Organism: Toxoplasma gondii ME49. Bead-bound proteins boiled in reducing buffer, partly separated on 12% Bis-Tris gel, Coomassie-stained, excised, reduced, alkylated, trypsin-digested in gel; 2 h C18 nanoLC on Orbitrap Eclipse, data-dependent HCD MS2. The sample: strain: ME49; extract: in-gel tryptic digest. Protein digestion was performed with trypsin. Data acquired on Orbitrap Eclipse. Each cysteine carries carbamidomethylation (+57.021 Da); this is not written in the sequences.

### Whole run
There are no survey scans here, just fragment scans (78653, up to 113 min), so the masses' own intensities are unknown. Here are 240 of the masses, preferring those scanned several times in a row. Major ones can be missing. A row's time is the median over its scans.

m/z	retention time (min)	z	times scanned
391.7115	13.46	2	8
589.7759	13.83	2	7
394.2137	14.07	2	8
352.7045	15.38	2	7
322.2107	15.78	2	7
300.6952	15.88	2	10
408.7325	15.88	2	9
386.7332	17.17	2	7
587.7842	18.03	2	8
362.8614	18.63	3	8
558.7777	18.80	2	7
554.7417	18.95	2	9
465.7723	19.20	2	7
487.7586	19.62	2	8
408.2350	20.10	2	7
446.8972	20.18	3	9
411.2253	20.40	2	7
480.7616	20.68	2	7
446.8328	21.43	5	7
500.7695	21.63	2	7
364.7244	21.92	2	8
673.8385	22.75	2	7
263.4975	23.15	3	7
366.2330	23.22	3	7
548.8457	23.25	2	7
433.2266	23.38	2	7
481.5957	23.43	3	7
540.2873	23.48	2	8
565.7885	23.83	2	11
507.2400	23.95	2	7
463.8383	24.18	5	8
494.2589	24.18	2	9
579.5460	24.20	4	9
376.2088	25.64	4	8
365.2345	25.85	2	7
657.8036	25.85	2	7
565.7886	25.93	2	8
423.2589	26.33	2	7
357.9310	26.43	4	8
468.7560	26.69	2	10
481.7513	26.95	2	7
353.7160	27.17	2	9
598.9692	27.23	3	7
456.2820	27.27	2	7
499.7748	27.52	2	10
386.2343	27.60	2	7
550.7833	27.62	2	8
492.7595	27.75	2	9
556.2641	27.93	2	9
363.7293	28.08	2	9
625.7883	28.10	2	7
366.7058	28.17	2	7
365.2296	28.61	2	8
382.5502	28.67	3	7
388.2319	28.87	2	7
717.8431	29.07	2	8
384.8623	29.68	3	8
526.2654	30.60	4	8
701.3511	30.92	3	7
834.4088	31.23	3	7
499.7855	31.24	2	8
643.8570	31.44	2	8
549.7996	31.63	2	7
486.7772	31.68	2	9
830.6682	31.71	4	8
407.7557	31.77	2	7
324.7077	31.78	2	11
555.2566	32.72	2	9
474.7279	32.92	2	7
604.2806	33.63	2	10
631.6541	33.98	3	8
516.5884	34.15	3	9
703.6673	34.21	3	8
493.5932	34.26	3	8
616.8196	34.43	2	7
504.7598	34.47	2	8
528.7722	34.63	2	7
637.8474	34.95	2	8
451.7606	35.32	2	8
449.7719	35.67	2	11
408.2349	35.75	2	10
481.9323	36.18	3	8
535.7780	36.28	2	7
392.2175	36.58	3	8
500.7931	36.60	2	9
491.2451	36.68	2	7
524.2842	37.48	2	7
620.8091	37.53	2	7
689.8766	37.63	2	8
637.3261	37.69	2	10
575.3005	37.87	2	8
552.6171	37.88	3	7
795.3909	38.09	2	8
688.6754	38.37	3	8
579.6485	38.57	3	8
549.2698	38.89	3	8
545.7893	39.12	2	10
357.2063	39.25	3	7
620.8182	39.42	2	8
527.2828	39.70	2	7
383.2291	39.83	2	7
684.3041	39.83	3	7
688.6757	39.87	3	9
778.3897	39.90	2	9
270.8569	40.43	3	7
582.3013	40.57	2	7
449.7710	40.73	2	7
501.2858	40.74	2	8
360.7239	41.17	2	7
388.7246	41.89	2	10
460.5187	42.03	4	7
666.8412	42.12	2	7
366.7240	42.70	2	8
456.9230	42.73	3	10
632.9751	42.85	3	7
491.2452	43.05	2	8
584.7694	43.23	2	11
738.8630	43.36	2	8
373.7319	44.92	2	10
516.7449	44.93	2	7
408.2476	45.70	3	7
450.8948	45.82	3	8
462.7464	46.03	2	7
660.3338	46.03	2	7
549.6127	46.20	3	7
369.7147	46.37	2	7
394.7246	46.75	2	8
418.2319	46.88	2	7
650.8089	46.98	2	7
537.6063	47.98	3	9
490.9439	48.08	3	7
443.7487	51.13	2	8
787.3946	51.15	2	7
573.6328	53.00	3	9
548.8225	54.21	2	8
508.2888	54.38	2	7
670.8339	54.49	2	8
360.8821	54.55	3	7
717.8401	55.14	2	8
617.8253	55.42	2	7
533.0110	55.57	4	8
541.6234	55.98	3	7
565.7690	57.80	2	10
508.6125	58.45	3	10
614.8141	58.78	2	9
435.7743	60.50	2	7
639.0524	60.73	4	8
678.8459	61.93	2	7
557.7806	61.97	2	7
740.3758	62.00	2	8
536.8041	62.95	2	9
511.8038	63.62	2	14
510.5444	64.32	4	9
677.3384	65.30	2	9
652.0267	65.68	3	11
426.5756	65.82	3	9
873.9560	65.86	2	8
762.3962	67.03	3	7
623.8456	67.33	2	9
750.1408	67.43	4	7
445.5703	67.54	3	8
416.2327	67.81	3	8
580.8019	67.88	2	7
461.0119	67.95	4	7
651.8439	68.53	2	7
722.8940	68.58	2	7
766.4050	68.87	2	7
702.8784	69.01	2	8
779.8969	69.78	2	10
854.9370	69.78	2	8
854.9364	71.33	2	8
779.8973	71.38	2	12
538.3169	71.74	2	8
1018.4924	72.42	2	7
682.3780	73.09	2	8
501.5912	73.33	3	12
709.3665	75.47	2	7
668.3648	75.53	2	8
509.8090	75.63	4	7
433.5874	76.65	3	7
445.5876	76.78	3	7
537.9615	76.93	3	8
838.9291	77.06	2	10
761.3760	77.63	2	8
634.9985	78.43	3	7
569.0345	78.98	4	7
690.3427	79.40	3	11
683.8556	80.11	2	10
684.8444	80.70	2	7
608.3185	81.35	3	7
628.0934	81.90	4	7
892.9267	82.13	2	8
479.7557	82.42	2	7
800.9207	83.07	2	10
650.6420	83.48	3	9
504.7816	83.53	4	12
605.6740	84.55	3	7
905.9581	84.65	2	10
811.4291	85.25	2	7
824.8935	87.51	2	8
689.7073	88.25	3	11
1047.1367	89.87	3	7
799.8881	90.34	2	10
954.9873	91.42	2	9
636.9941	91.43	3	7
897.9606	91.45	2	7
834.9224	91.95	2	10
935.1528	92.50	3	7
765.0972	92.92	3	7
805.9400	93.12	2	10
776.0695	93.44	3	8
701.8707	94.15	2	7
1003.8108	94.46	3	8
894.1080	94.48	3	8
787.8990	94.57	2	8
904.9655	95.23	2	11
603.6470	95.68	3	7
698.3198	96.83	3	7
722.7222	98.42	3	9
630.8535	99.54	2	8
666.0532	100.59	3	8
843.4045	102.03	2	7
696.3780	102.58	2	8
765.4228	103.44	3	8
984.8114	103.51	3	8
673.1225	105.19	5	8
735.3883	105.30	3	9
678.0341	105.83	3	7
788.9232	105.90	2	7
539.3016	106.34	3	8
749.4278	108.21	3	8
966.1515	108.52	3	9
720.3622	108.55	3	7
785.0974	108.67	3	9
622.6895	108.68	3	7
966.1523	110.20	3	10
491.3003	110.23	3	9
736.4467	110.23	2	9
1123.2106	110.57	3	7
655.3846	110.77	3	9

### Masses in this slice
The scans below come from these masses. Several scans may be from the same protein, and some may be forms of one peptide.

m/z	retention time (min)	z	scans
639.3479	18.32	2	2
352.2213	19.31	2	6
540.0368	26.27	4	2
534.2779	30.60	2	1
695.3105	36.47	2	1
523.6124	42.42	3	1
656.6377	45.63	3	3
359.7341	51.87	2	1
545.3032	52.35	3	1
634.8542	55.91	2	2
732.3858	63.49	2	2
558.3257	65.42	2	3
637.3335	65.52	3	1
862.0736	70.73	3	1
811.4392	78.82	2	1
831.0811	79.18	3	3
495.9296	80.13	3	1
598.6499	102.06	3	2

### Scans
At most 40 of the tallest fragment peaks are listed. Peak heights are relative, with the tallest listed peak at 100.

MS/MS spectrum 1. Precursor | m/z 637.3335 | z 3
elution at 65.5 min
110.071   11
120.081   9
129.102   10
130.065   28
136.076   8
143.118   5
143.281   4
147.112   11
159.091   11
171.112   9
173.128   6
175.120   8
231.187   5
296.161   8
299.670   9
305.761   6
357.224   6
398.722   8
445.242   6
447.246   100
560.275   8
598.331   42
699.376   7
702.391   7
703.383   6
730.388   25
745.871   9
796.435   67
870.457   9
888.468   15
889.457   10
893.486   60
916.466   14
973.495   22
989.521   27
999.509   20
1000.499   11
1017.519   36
Identified fragments:
- 175.120: y1
- 598.331: y5
- 299.670: y5^2+
- 699.376: y6
- 796.435: y7
- 398.722: y7^2+
- 893.486: y8
- 447.246: y8^2+
- 357.224: b3
- 730.388: b6
- 916.466: b7
- 1017.519: b8
- 999.509: b8-18
- 1000.499: b8-17
- 173.128: a2
- 702.391: a6
- 888.468: a7
- 989.521: a8
- 296.161: internal TPP
- 120.081: F immonium
- 159.091: W immonium
What it could be:
- VTRPFEWTPPTPQTPR (0.99)
Source protein: Uncharacterized protein (TGME49_320030, A0A125YRH1)

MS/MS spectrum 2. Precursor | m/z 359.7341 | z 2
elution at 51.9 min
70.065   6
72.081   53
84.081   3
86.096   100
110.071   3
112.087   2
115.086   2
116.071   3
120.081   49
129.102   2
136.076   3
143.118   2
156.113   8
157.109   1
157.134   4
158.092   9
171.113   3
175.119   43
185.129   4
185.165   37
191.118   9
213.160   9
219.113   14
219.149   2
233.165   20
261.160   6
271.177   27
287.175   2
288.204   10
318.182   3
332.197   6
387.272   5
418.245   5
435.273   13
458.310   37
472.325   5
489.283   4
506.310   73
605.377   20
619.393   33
Identified fragments: -
What it could be: unassigned

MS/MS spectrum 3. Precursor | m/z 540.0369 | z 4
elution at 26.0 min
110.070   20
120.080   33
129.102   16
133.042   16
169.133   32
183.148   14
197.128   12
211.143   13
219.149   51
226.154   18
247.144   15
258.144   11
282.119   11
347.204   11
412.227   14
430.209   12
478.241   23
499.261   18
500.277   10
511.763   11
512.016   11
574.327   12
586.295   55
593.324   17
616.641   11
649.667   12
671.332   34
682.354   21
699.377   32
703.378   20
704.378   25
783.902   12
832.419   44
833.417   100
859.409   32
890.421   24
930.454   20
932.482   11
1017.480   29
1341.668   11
Identified fragments:
- 412.227: y3
- 499.261: y4
- 586.295: y5
- 699.377: y6
- 859.409: y7
- 430.209: y7^2+
- 930.454: y8
- 1017.480: y9
- 1341.668: y13
- 671.332: y13^2+
- 783.902: y15^2+
- 616.641: y18^3+
- 649.667: y19^3+
- 511.763: y20^4+
- 211.143: b2
- 129.102: y1-18
- 258.144: y2-17
- 682.354: y6-17
- 183.148: a2
- 169.133: internal PV-28
- 197.128: internal PV
- 226.154: internal PK
- 282.119: internal SGH
- 478.241: internal PVSGH
- 110.070: H immonium
- 133.042: C(cam) immonium
- 512.016: y20^4+ 13C
What it could be:
- LPVSGHPKPGAVSACLSSHQK (0.99)
Source protein: Uncharacterized protein (TGME49_320030, A0A125YRH1)
Likely co-fragmented peptide: FVEEQVATR, charge 2, m/z 539.78; its peaks: b2 247.144, y3 347.204, y5 574.327, y6 703.378, y7 832.419

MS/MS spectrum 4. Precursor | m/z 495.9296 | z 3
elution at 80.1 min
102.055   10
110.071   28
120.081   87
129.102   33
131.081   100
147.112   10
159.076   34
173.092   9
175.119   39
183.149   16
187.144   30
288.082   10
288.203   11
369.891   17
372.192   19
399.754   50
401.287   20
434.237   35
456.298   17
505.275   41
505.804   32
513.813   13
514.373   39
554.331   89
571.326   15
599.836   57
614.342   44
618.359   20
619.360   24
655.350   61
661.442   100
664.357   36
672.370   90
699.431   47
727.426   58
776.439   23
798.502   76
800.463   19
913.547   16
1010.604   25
Identified fragments:
- 175.119: y1
- 288.203: y2
- 401.287: y3
- 514.373: y4
- 661.442: y5
- 798.502: y6
- 399.754: y6^2+
- 456.298: y7^2+
- 513.813: y8^2+
- 571.326: y9^2+
- 599.836: y10^2+
- 664.357: y11^2+
- 159.076: b2
- 655.350: y11-18^2+
- 131.081: a2
- 288.082: internal GDD
- 102.055: E immonium
- 110.071: H immonium
- 120.081: F immonium
What it could be:
- SAEGDDLHFLLIR (0.99)
Source protein: Uncharacterized protein (TGME49_240980, S8FAH0)

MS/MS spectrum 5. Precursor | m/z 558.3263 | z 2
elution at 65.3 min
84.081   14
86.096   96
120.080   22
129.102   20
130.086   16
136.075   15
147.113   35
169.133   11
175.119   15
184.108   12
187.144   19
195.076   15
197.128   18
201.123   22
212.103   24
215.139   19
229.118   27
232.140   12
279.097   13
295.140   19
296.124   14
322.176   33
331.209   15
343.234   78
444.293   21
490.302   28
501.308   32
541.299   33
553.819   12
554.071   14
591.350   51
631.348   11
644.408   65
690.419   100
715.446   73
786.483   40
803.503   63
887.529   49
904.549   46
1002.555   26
Identified fragments:
- 175.119: y1
- 232.140: y2
- 331.209: y3
- 444.293: y4
- 644.408: y6
- 715.446: y7
- 786.483: y8
- 887.529: y9
- 1002.555: y10
- 229.118: b2
- 201.123: a2
- 86.096: L/I immonium
What it could be:
- LDTAASLLVGR (0.99)
Source protein: Uncharacterized protein (TGME49_240980, S8FAH0)
Likely co-fragmented peptide: NPTIVTFPVK, charge 2, m/z 558.32; its peaks: y1 147.113, b2 212.103, y3 343.234, y4 490.302, y5 591.350, y6 690.419, y7 803.503, y8 904.549

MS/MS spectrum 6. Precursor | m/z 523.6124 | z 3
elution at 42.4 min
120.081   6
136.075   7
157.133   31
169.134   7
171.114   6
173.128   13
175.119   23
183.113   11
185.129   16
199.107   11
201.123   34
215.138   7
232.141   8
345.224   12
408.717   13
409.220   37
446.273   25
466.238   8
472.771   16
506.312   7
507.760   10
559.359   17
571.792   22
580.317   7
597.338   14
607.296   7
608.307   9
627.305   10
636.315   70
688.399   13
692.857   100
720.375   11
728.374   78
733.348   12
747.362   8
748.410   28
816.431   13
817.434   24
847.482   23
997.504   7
Identified fragments:
- 175.119: y1
- 597.338: y5
- 507.760: y8^2+
- 571.792: y9^2+
- 636.315: y10^2+
- 692.857: y11^2+
- 728.374: y12^2+
- 185.129: b2
- 580.317: y5-17
- 627.305: y10-18^2+
- 157.133: a2
What it could be:
- LAIEQTCRPPLDR (0.99)
Source protein: Uncharacterized protein (TGME49_320030, A0A125YRH1)

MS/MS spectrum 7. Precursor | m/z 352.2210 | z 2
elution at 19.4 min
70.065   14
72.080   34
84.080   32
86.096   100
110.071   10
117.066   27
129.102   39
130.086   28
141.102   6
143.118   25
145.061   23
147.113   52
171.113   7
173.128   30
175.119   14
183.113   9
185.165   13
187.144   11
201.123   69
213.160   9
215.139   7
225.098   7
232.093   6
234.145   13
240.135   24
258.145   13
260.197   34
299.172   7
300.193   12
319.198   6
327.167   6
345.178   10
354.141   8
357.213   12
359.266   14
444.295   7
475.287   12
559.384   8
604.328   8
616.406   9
Identified fragments:
- 147.113: y1
- 260.197: y2
- 359.266: y3
- 559.384: y5
- 616.406: y6
- 145.061: b2
- 232.093: b3
- 345.178: b4
- 129.102: y1-18
- 130.086: y1-17
- 300.193: y6-17^2+
- 327.167: b4-18
- 117.066: a2
- 173.128: internal SL-28
- 183.113: internal SL-18
- 185.165: internal LV-28
- 201.123: internal SL
- 213.160: internal LV
- 240.135: internal GSL-18
- 258.145: internal GSL
- 357.213: internal GSLV
- 72.080: V immonium
- 84.080: K-17 immonium
- 86.096: L/I immonium
What it could be:
- SGSLVIK (0.99)
Source protein: Uncharacterized protein (TGME49_320030, A0A125YRH1)

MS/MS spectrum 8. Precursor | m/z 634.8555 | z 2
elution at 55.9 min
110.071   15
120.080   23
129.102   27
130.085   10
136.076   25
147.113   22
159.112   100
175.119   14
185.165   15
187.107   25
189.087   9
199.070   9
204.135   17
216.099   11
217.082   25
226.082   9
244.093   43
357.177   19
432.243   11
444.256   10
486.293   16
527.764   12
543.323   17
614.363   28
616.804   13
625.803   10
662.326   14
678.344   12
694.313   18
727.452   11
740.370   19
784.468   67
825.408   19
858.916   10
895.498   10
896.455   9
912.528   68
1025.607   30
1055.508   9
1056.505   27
Identified fragments:
- 175.119: y1
- 444.256: y4
- 543.323: y5
- 614.363: y6
- 727.452: y7
- 784.468: y8
- 912.528: y9
- 1025.607: y10
- 244.093: b2
- 357.177: b3
- 895.498: y9-17
- 226.082: b2-18
- 216.099: a2
What it could be:
- NELQGLAVATPR (0.90)
Source protein: Uncharacterized protein (TGME49_240980, S8FAH0)

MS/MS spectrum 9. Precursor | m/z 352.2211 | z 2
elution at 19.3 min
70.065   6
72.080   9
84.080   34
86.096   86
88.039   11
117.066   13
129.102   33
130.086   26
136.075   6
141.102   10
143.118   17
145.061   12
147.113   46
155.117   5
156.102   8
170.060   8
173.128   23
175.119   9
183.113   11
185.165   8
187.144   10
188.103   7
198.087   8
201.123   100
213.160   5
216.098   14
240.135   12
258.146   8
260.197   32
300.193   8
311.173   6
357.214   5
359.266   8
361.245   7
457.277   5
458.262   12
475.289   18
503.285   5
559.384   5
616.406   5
Same precursor as scan 7 and at about the same time. Shared peaks include that scan's b2, y1, y2, y3, y5 and y6.
Identified fragments:
- 147.113: y1
- 260.197: y2
- 359.266: y3
- 559.384: y5
- 616.406: y6
- 145.061: b2
- 129.102: y1-18
- 130.086: y1-17
- 300.193: y6-17^2+
- 117.066: a2
- 240.135: internal GSL-18
- 258.146: internal GSL
- 357.214: internal GSLV
- 72.080: V immonium
- 84.080: K-17 immonium
- 86.096: L/I immonium
What it could be:
- SGSLVIK (0.99)
Source protein: Uncharacterized protein (TGME49_320030, A0A125YRH1)

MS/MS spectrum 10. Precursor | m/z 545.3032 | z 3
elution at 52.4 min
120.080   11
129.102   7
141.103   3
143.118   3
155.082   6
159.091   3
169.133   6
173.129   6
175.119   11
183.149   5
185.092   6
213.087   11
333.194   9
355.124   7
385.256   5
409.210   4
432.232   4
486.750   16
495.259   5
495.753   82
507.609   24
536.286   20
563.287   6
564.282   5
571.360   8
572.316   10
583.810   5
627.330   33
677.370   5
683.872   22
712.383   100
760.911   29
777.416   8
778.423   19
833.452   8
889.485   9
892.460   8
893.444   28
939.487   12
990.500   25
Identified fragments:
- 175.119: y1
- 939.487: y8
- 583.810: y10^2+
- 627.330: y11^2+
- 683.872: y12^2+
- 712.383: y13^2+
- 760.911: y14^2+
- 507.609: y14^3+
- 183.149: a2
- 159.091: W immonium
What it could be:
- LPGLSARPPAGQQWR (0.99)
Source protein: Uncharacterized protein (TGME49_320030, A0A125YRH1)

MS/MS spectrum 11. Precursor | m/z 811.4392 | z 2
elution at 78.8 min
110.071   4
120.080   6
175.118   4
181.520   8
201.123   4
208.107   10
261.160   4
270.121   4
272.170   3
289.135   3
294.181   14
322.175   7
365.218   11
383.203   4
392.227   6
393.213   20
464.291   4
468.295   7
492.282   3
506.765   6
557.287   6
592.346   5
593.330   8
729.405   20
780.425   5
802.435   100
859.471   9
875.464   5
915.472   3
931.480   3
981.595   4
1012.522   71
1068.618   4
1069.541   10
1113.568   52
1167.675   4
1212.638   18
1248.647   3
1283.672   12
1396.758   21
Identified fragments:
- 175.118: y1
- 272.170: y2
- 468.295: y4
- 729.405: y6
- 915.472: y8
- 1012.522: y9
- 506.765: y9^2+
- 1113.568: y10
- 557.287: y10^2+
- 1212.638: y11
- 1283.672: y12
- 1396.758: y13
- 208.107: b2-18
- 322.175: b3-17
- 392.227: b4-18
- 393.213: b4-17
- 492.282: b5-17
- 592.346: b6-18
- 593.330: b6-17
- 875.464: b9-18
- 802.435: parent-18^2+
- 201.123: internal VT
- 294.181: internal PVP
- 120.080: F immonium
What it could be:
- QPLAVTPADFNPVPR (0.99)
Source protein: Uncharacterized protein (TGME49_320030, A0A125YRH1)

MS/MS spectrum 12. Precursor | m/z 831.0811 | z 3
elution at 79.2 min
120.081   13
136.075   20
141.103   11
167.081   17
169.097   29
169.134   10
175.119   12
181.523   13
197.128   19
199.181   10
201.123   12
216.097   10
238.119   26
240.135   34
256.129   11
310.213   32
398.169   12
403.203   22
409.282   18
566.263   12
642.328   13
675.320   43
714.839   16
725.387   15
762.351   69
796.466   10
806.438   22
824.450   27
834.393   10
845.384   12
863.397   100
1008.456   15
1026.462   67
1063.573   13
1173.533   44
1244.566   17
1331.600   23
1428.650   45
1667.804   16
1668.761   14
Identified fragments:
- 175.119: y1
- 403.203: y4
- 675.320: y7
- 762.351: y8
- 863.397: y9
- 1026.462: y10
- 1173.533: y11
- 1244.566: y12
- 1331.600: y13
- 1428.650: y14
- 714.839: y14^2+
- 1667.804: y17
- 834.393: y17^2+
- 725.387: b7
- 824.450: b8
- 1063.573: b11
- 845.384: y9-18
- 1008.456: y10-18
- 398.169: b4-18
- 806.438: b8-18
- 141.103: internal PA-28
- 169.097: internal PA
- 169.134: internal PV-28
- 197.128: internal PV
- 216.097: internal SQ
- 238.119: internal APS-18
- 240.135: internal PAA
- 256.129: internal APS
- 310.213: internal PVL
- 409.282: internal PVLV
- 566.263: internal PSAFY
- 120.081: F immonium
- 136.075: Y immonium
What it could be:
- EASQPVLVPAAPSAFYTSGNTGGNR (0.99)
Source protein: Uncharacterized protein (TGME49_320030, A0A125YRH1)

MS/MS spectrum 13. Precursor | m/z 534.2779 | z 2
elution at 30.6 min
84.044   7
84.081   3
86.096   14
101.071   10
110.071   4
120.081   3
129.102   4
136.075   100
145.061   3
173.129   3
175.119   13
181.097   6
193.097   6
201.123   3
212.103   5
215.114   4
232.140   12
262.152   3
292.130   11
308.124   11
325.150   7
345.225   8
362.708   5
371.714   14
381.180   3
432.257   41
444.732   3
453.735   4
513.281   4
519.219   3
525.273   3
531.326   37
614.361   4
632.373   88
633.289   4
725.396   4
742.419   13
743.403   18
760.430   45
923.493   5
Identified fragments:
- 175.119: y1
- 232.140: y2
- 345.225: y3
- 432.257: y4
- 531.326: y5
- 632.373: y6
- 760.430: y7
- 923.493: y8
- 145.061: b2
- 308.124: b3
- 215.114: y2-17
- 614.361: y6-18
- 742.419: y7-18
- 743.403: y7-17
- 371.714: y7-18^2+
- 453.735: y8-17^2+
- 519.219: b5-18
- 525.273: parent-18^2+
- 173.129: internal TV-28
- 201.123: internal TV
- 292.130: internal YQ
- 84.044: Q-17 immonium
- 86.096: L/I immonium
- 101.071: Q immonium
- 136.075: Y immonium
What it could be:
- SGYQTVSIGR (0.99)
Source protein: Uncharacterized protein (TGME49_320030, A0A125YRH1)

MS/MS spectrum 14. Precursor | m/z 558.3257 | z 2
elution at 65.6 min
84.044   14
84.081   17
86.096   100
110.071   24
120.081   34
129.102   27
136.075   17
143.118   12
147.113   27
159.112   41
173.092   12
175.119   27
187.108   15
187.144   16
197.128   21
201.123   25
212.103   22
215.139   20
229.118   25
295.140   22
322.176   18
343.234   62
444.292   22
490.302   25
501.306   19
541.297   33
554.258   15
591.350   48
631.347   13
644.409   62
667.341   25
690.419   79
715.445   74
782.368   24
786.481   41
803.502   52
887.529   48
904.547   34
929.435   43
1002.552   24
Same precursor as scan 5 and at about the same time. Shared peaks include that scan's b2, y1, y4, y6, y7, y8, y9 and y10.
Identified fragments:
- 175.119: y1
- 444.292: y4
- 644.409: y6
- 715.445: y7
- 786.481: y8
- 887.529: y9
- 1002.552: y10
- 229.118: b2
- 201.123: a2
- 86.096: L/I immonium
What it could be:
- LDTAASLLVGR (0.99)
Source protein: Uncharacterized protein (TGME49_240980, S8FAH0)
Likely co-fragmented peptide: NPTIVTFPVK, charge 2, m/z 558.32; its peaks: y1 147.113, b2 212.103, y3 343.234, y4 490.302, y5 591.350, y6 690.419, y7 803.502, y8 904.547

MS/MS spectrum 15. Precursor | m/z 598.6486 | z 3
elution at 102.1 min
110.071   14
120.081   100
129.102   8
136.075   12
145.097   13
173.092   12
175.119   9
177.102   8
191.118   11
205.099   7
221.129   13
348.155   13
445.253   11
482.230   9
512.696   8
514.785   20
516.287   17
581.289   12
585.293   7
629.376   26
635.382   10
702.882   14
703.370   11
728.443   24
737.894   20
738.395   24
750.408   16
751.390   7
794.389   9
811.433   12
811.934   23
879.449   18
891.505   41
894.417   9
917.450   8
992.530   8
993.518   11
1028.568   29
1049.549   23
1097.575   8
Identified fragments:
- 175.119: y1
- 445.253: y4
- 516.287: y5
- 629.376: y6
- 728.443: y7
- 891.505: y8
- 1028.568: y9
- 514.785: y9^2+
- 737.894: y13^2+
- 811.433: y14^2+
- 173.092: b2
- 145.097: a2
- 348.155: internal FAE
- 110.071: H immonium
- 120.081: F immonium
- 136.075: Y immonium
- 738.395: y13^2+ 13C
- 811.934: y14^2+ 13C
What it could be:
- ATFAEFVHYVIAGNVR (0.99)
Source protein: Uncharacterized protein (TGME49_240980, S8FAH0)

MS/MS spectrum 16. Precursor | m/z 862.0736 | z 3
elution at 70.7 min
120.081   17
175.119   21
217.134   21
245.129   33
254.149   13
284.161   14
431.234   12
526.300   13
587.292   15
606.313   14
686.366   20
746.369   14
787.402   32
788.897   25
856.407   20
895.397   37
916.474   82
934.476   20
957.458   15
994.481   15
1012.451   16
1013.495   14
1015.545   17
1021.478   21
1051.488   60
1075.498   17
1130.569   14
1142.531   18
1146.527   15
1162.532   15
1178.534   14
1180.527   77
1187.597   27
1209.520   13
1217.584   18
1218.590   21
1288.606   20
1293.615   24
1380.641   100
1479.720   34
Identified fragments:
- 175.119: y1
- 746.369: y6
- 916.474: y8
- 1015.545: y9
- 1130.569: y10
- 1187.597: y11
- 587.292: b5
- 686.366: b6
- 787.402: b7
- 934.476: b8
- 1209.520: b10
- 1162.532: y21-17^2+
- 120.081: F immonium
What it could be:
- RSQSQVTFCDSTGDVGLEEELAR (0.99)
Source protein: Uncharacterized protein (TGME49_320030, A0A125YRH1)
Likely co-fragmented peptide: FPVSIEGVCESGSTVR, charge 2, m/z 862.42; its peaks: b2 245.129, y8 895.397, y10 1051.488, y11 1180.527, y12 1293.615, y13 1380.641, y14 1479.720

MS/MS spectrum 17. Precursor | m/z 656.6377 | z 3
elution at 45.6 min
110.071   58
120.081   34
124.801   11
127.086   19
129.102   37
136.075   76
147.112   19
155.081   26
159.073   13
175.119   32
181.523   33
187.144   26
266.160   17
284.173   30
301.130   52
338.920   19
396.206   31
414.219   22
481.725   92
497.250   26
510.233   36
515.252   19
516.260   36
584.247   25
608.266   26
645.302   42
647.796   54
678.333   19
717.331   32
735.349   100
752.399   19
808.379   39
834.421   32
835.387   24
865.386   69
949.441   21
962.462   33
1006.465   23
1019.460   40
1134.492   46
Identified fragments:
- 147.112: y1
- 284.173: y2
- 516.260: y4
- 645.302: y5
- 808.379: y6
- 865.386: y7
- 481.725: y8^2+
- 1019.460: y9
- 510.233: y9^2+
- 1134.492: y10
- 301.130: b2
- 414.219: b3
- 678.333: b5
- 735.349: b6
- 834.421: b7
- 949.441: b8
- 1006.465: b9
- 129.102: y1-18
- 266.160: y2-18
- 396.206: b3-18
- 497.250: b4-18
- 717.331: b6-18
- 127.086: internal GP-28
- 155.081: internal GP
- 110.071: H immonium
- 136.075: Y immonium
What it could be:
- HYLTYGVDGPGYETMHK (0.99)
Source protein: Uncharacterized protein (TGME49_320030, A0A125YRH1)

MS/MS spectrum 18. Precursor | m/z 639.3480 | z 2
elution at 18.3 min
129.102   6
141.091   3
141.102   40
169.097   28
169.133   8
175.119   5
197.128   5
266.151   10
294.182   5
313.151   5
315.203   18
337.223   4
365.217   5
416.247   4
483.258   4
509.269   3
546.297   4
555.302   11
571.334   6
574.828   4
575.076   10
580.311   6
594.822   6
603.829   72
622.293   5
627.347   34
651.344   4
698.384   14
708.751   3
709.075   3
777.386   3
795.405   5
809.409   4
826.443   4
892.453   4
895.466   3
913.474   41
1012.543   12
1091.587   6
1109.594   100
Identified fragments:
- 315.203: y3
- 416.247: y4
- 627.347: y6
- 698.384: y7
- 826.443: y8
- 913.474: y9
- 1012.543: y10
- 1109.594: y11
- 555.302: y11^2+
- 603.829: y12^2+
- 169.097: b2
- 266.151: b3
- 365.217: b4
- 580.311: b6
- 651.344: b7
- 129.102: y1-18
- 809.409: y8-17
- 895.466: y9-18
- 1091.587: y11-18
- 546.297: y11-18^2+
- 594.822: y12-18^2+
- 141.102: a2
- 337.223: a4
- 169.133: internal PV-28
- 197.128: internal PV
- 294.182: internal PPV
- 313.151: internal PNT
- 483.258: internal PVSQA
- 509.269: internal PPVSQ
What it could be:
- APPVSQAPNTPAK (0.99)
Source protein: Uncharacterized protein (TGME49_320030, A0A125YRH1)

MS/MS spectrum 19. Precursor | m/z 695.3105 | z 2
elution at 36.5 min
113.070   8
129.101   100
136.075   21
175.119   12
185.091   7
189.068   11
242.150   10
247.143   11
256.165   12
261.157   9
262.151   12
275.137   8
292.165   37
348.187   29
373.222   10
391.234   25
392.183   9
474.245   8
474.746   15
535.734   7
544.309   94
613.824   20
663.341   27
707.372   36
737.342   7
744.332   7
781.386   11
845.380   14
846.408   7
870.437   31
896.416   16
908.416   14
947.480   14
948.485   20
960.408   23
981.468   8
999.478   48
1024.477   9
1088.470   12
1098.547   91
Identified fragments:
- 175.119: y1
- 744.332: y6
- 845.380: y7
- 960.408: y8
- 1088.470: y9
- 189.068: b2
- 781.386: y7-64
- 535.734: y9-18^2+
- 136.075: Y immonium
What it could be:
- GMLQDTGM(ox)TYTR (0.90)
Source protein: Uncharacterized protein (TGME49_320030, A0A125YRH1)

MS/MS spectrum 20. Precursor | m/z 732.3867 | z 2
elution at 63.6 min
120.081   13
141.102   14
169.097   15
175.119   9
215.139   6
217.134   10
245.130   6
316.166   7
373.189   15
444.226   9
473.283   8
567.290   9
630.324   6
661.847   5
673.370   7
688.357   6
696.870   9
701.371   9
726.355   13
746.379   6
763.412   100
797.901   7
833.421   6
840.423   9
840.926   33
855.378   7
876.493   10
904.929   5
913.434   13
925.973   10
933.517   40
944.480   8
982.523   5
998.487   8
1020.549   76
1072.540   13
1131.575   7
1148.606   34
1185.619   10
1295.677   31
Identified fragments:
- 175.119: y1
- 567.290: y4
- 763.412: y6
- 876.493: y7
- 933.517: y8
- 1020.549: y9
- 1148.606: y10
- 1295.677: y11
- 696.870: y12^2+
- 169.097: b2
- 316.166: b3
- 444.226: b4
- 746.379: y6-17
- 1131.575: y10-17
- 688.357: y12-17^2+
- 141.102: a2
- 217.134: internal PF-28
- 245.130: internal PF
- 373.189: internal PFQ
- 630.324: internal PFQSGL
- 120.081: F immonium
What it could be:
- APFQSGLPVYQTR (0.99)
Source protein: Uncharacterized protein (TGME49_320030, A0A125YRH1)
Likely co-fragmented peptide: QAGLCASNAHLQNELDNAIR, charge 3, m/z 732.36; its peaks: y4 473.283, y8 944.480, y9 1072.540, y10 1185.619

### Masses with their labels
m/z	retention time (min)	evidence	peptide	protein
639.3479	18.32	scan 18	APPVSQAPNTPAK	Uncharacterized protein (A0A125YRH1)
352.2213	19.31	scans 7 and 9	SGSLVIK	Uncharacterized protein (A0A125YRH1)
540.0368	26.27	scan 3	LPVSGHPKPGAVSACLSSHQK	Uncharacterized protein (A0A125YRH1)
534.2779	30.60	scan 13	SGYQTVSIGR	Uncharacterized protein (A0A125YRH1)
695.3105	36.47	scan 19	GMLQDTGM(ox)TYTR	Uncharacterized protein (A0A125YRH1)
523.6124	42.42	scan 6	LAIEQTCRPPLDR	Uncharacterized protein (A0A125YRH1)
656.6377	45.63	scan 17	HYLTYGVDGPGYETMHK	Uncharacterized protein (A0A125YRH1)
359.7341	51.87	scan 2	no label	-
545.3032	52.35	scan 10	LPGLSARPPAGQQWR	Uncharacterized protein (A0A125YRH1)
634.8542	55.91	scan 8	NELQGLAVATPR	Uncharacterized protein (S8FAH0)
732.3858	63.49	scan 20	APFQSGLPVYQTR	Uncharacterized protein (A0A125YRH1)
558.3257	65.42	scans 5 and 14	LDTAASLLVGR	Uncharacterized protein (S8FAH0)
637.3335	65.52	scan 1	VTRPFEWTPPTPQTPR	Uncharacterized protein (A0A125YRH1)
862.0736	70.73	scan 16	RSQSQVTFCDSTGDVGLEEELAR	Uncharacterized protein (A0A125YRH1)
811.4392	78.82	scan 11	QPLAVTPADFNPVPR	Uncharacterized protein (A0A125YRH1)
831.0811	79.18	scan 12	EASQPVLVPAAPSAFYTSGNTGGNR	Uncharacterized protein (A0A125YRH1)
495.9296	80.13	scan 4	SAEGDDLHFLLIR	Uncharacterized protein (S8FAH0)
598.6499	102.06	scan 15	ATFAEFVHYVIAGNVR	Uncharacterized protein (S8FAH0)

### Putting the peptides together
- Scans 1, 3, 6, 7, 9, 10, 11, 12, 13, 16, 17, 18, 19 and 20: 13 peptides of Uncharacterized protein (TGME49_320030, A0A125YRH1). These scans cover residues 65-77, 83-97, 119-134, 178-187, 196-224, 247-253, 288-300, 482-521, 545-557, 570-590 and 643-665 of its 752 residues.
- Scans 4, 5, 8, 14 and 15: 4 peptides of Uncharacterized protein (TGME49_240980, S8FAH0). These scans cover residues 123-134, 259-269, 335-350 and 1323-1335 of its 1420 residues.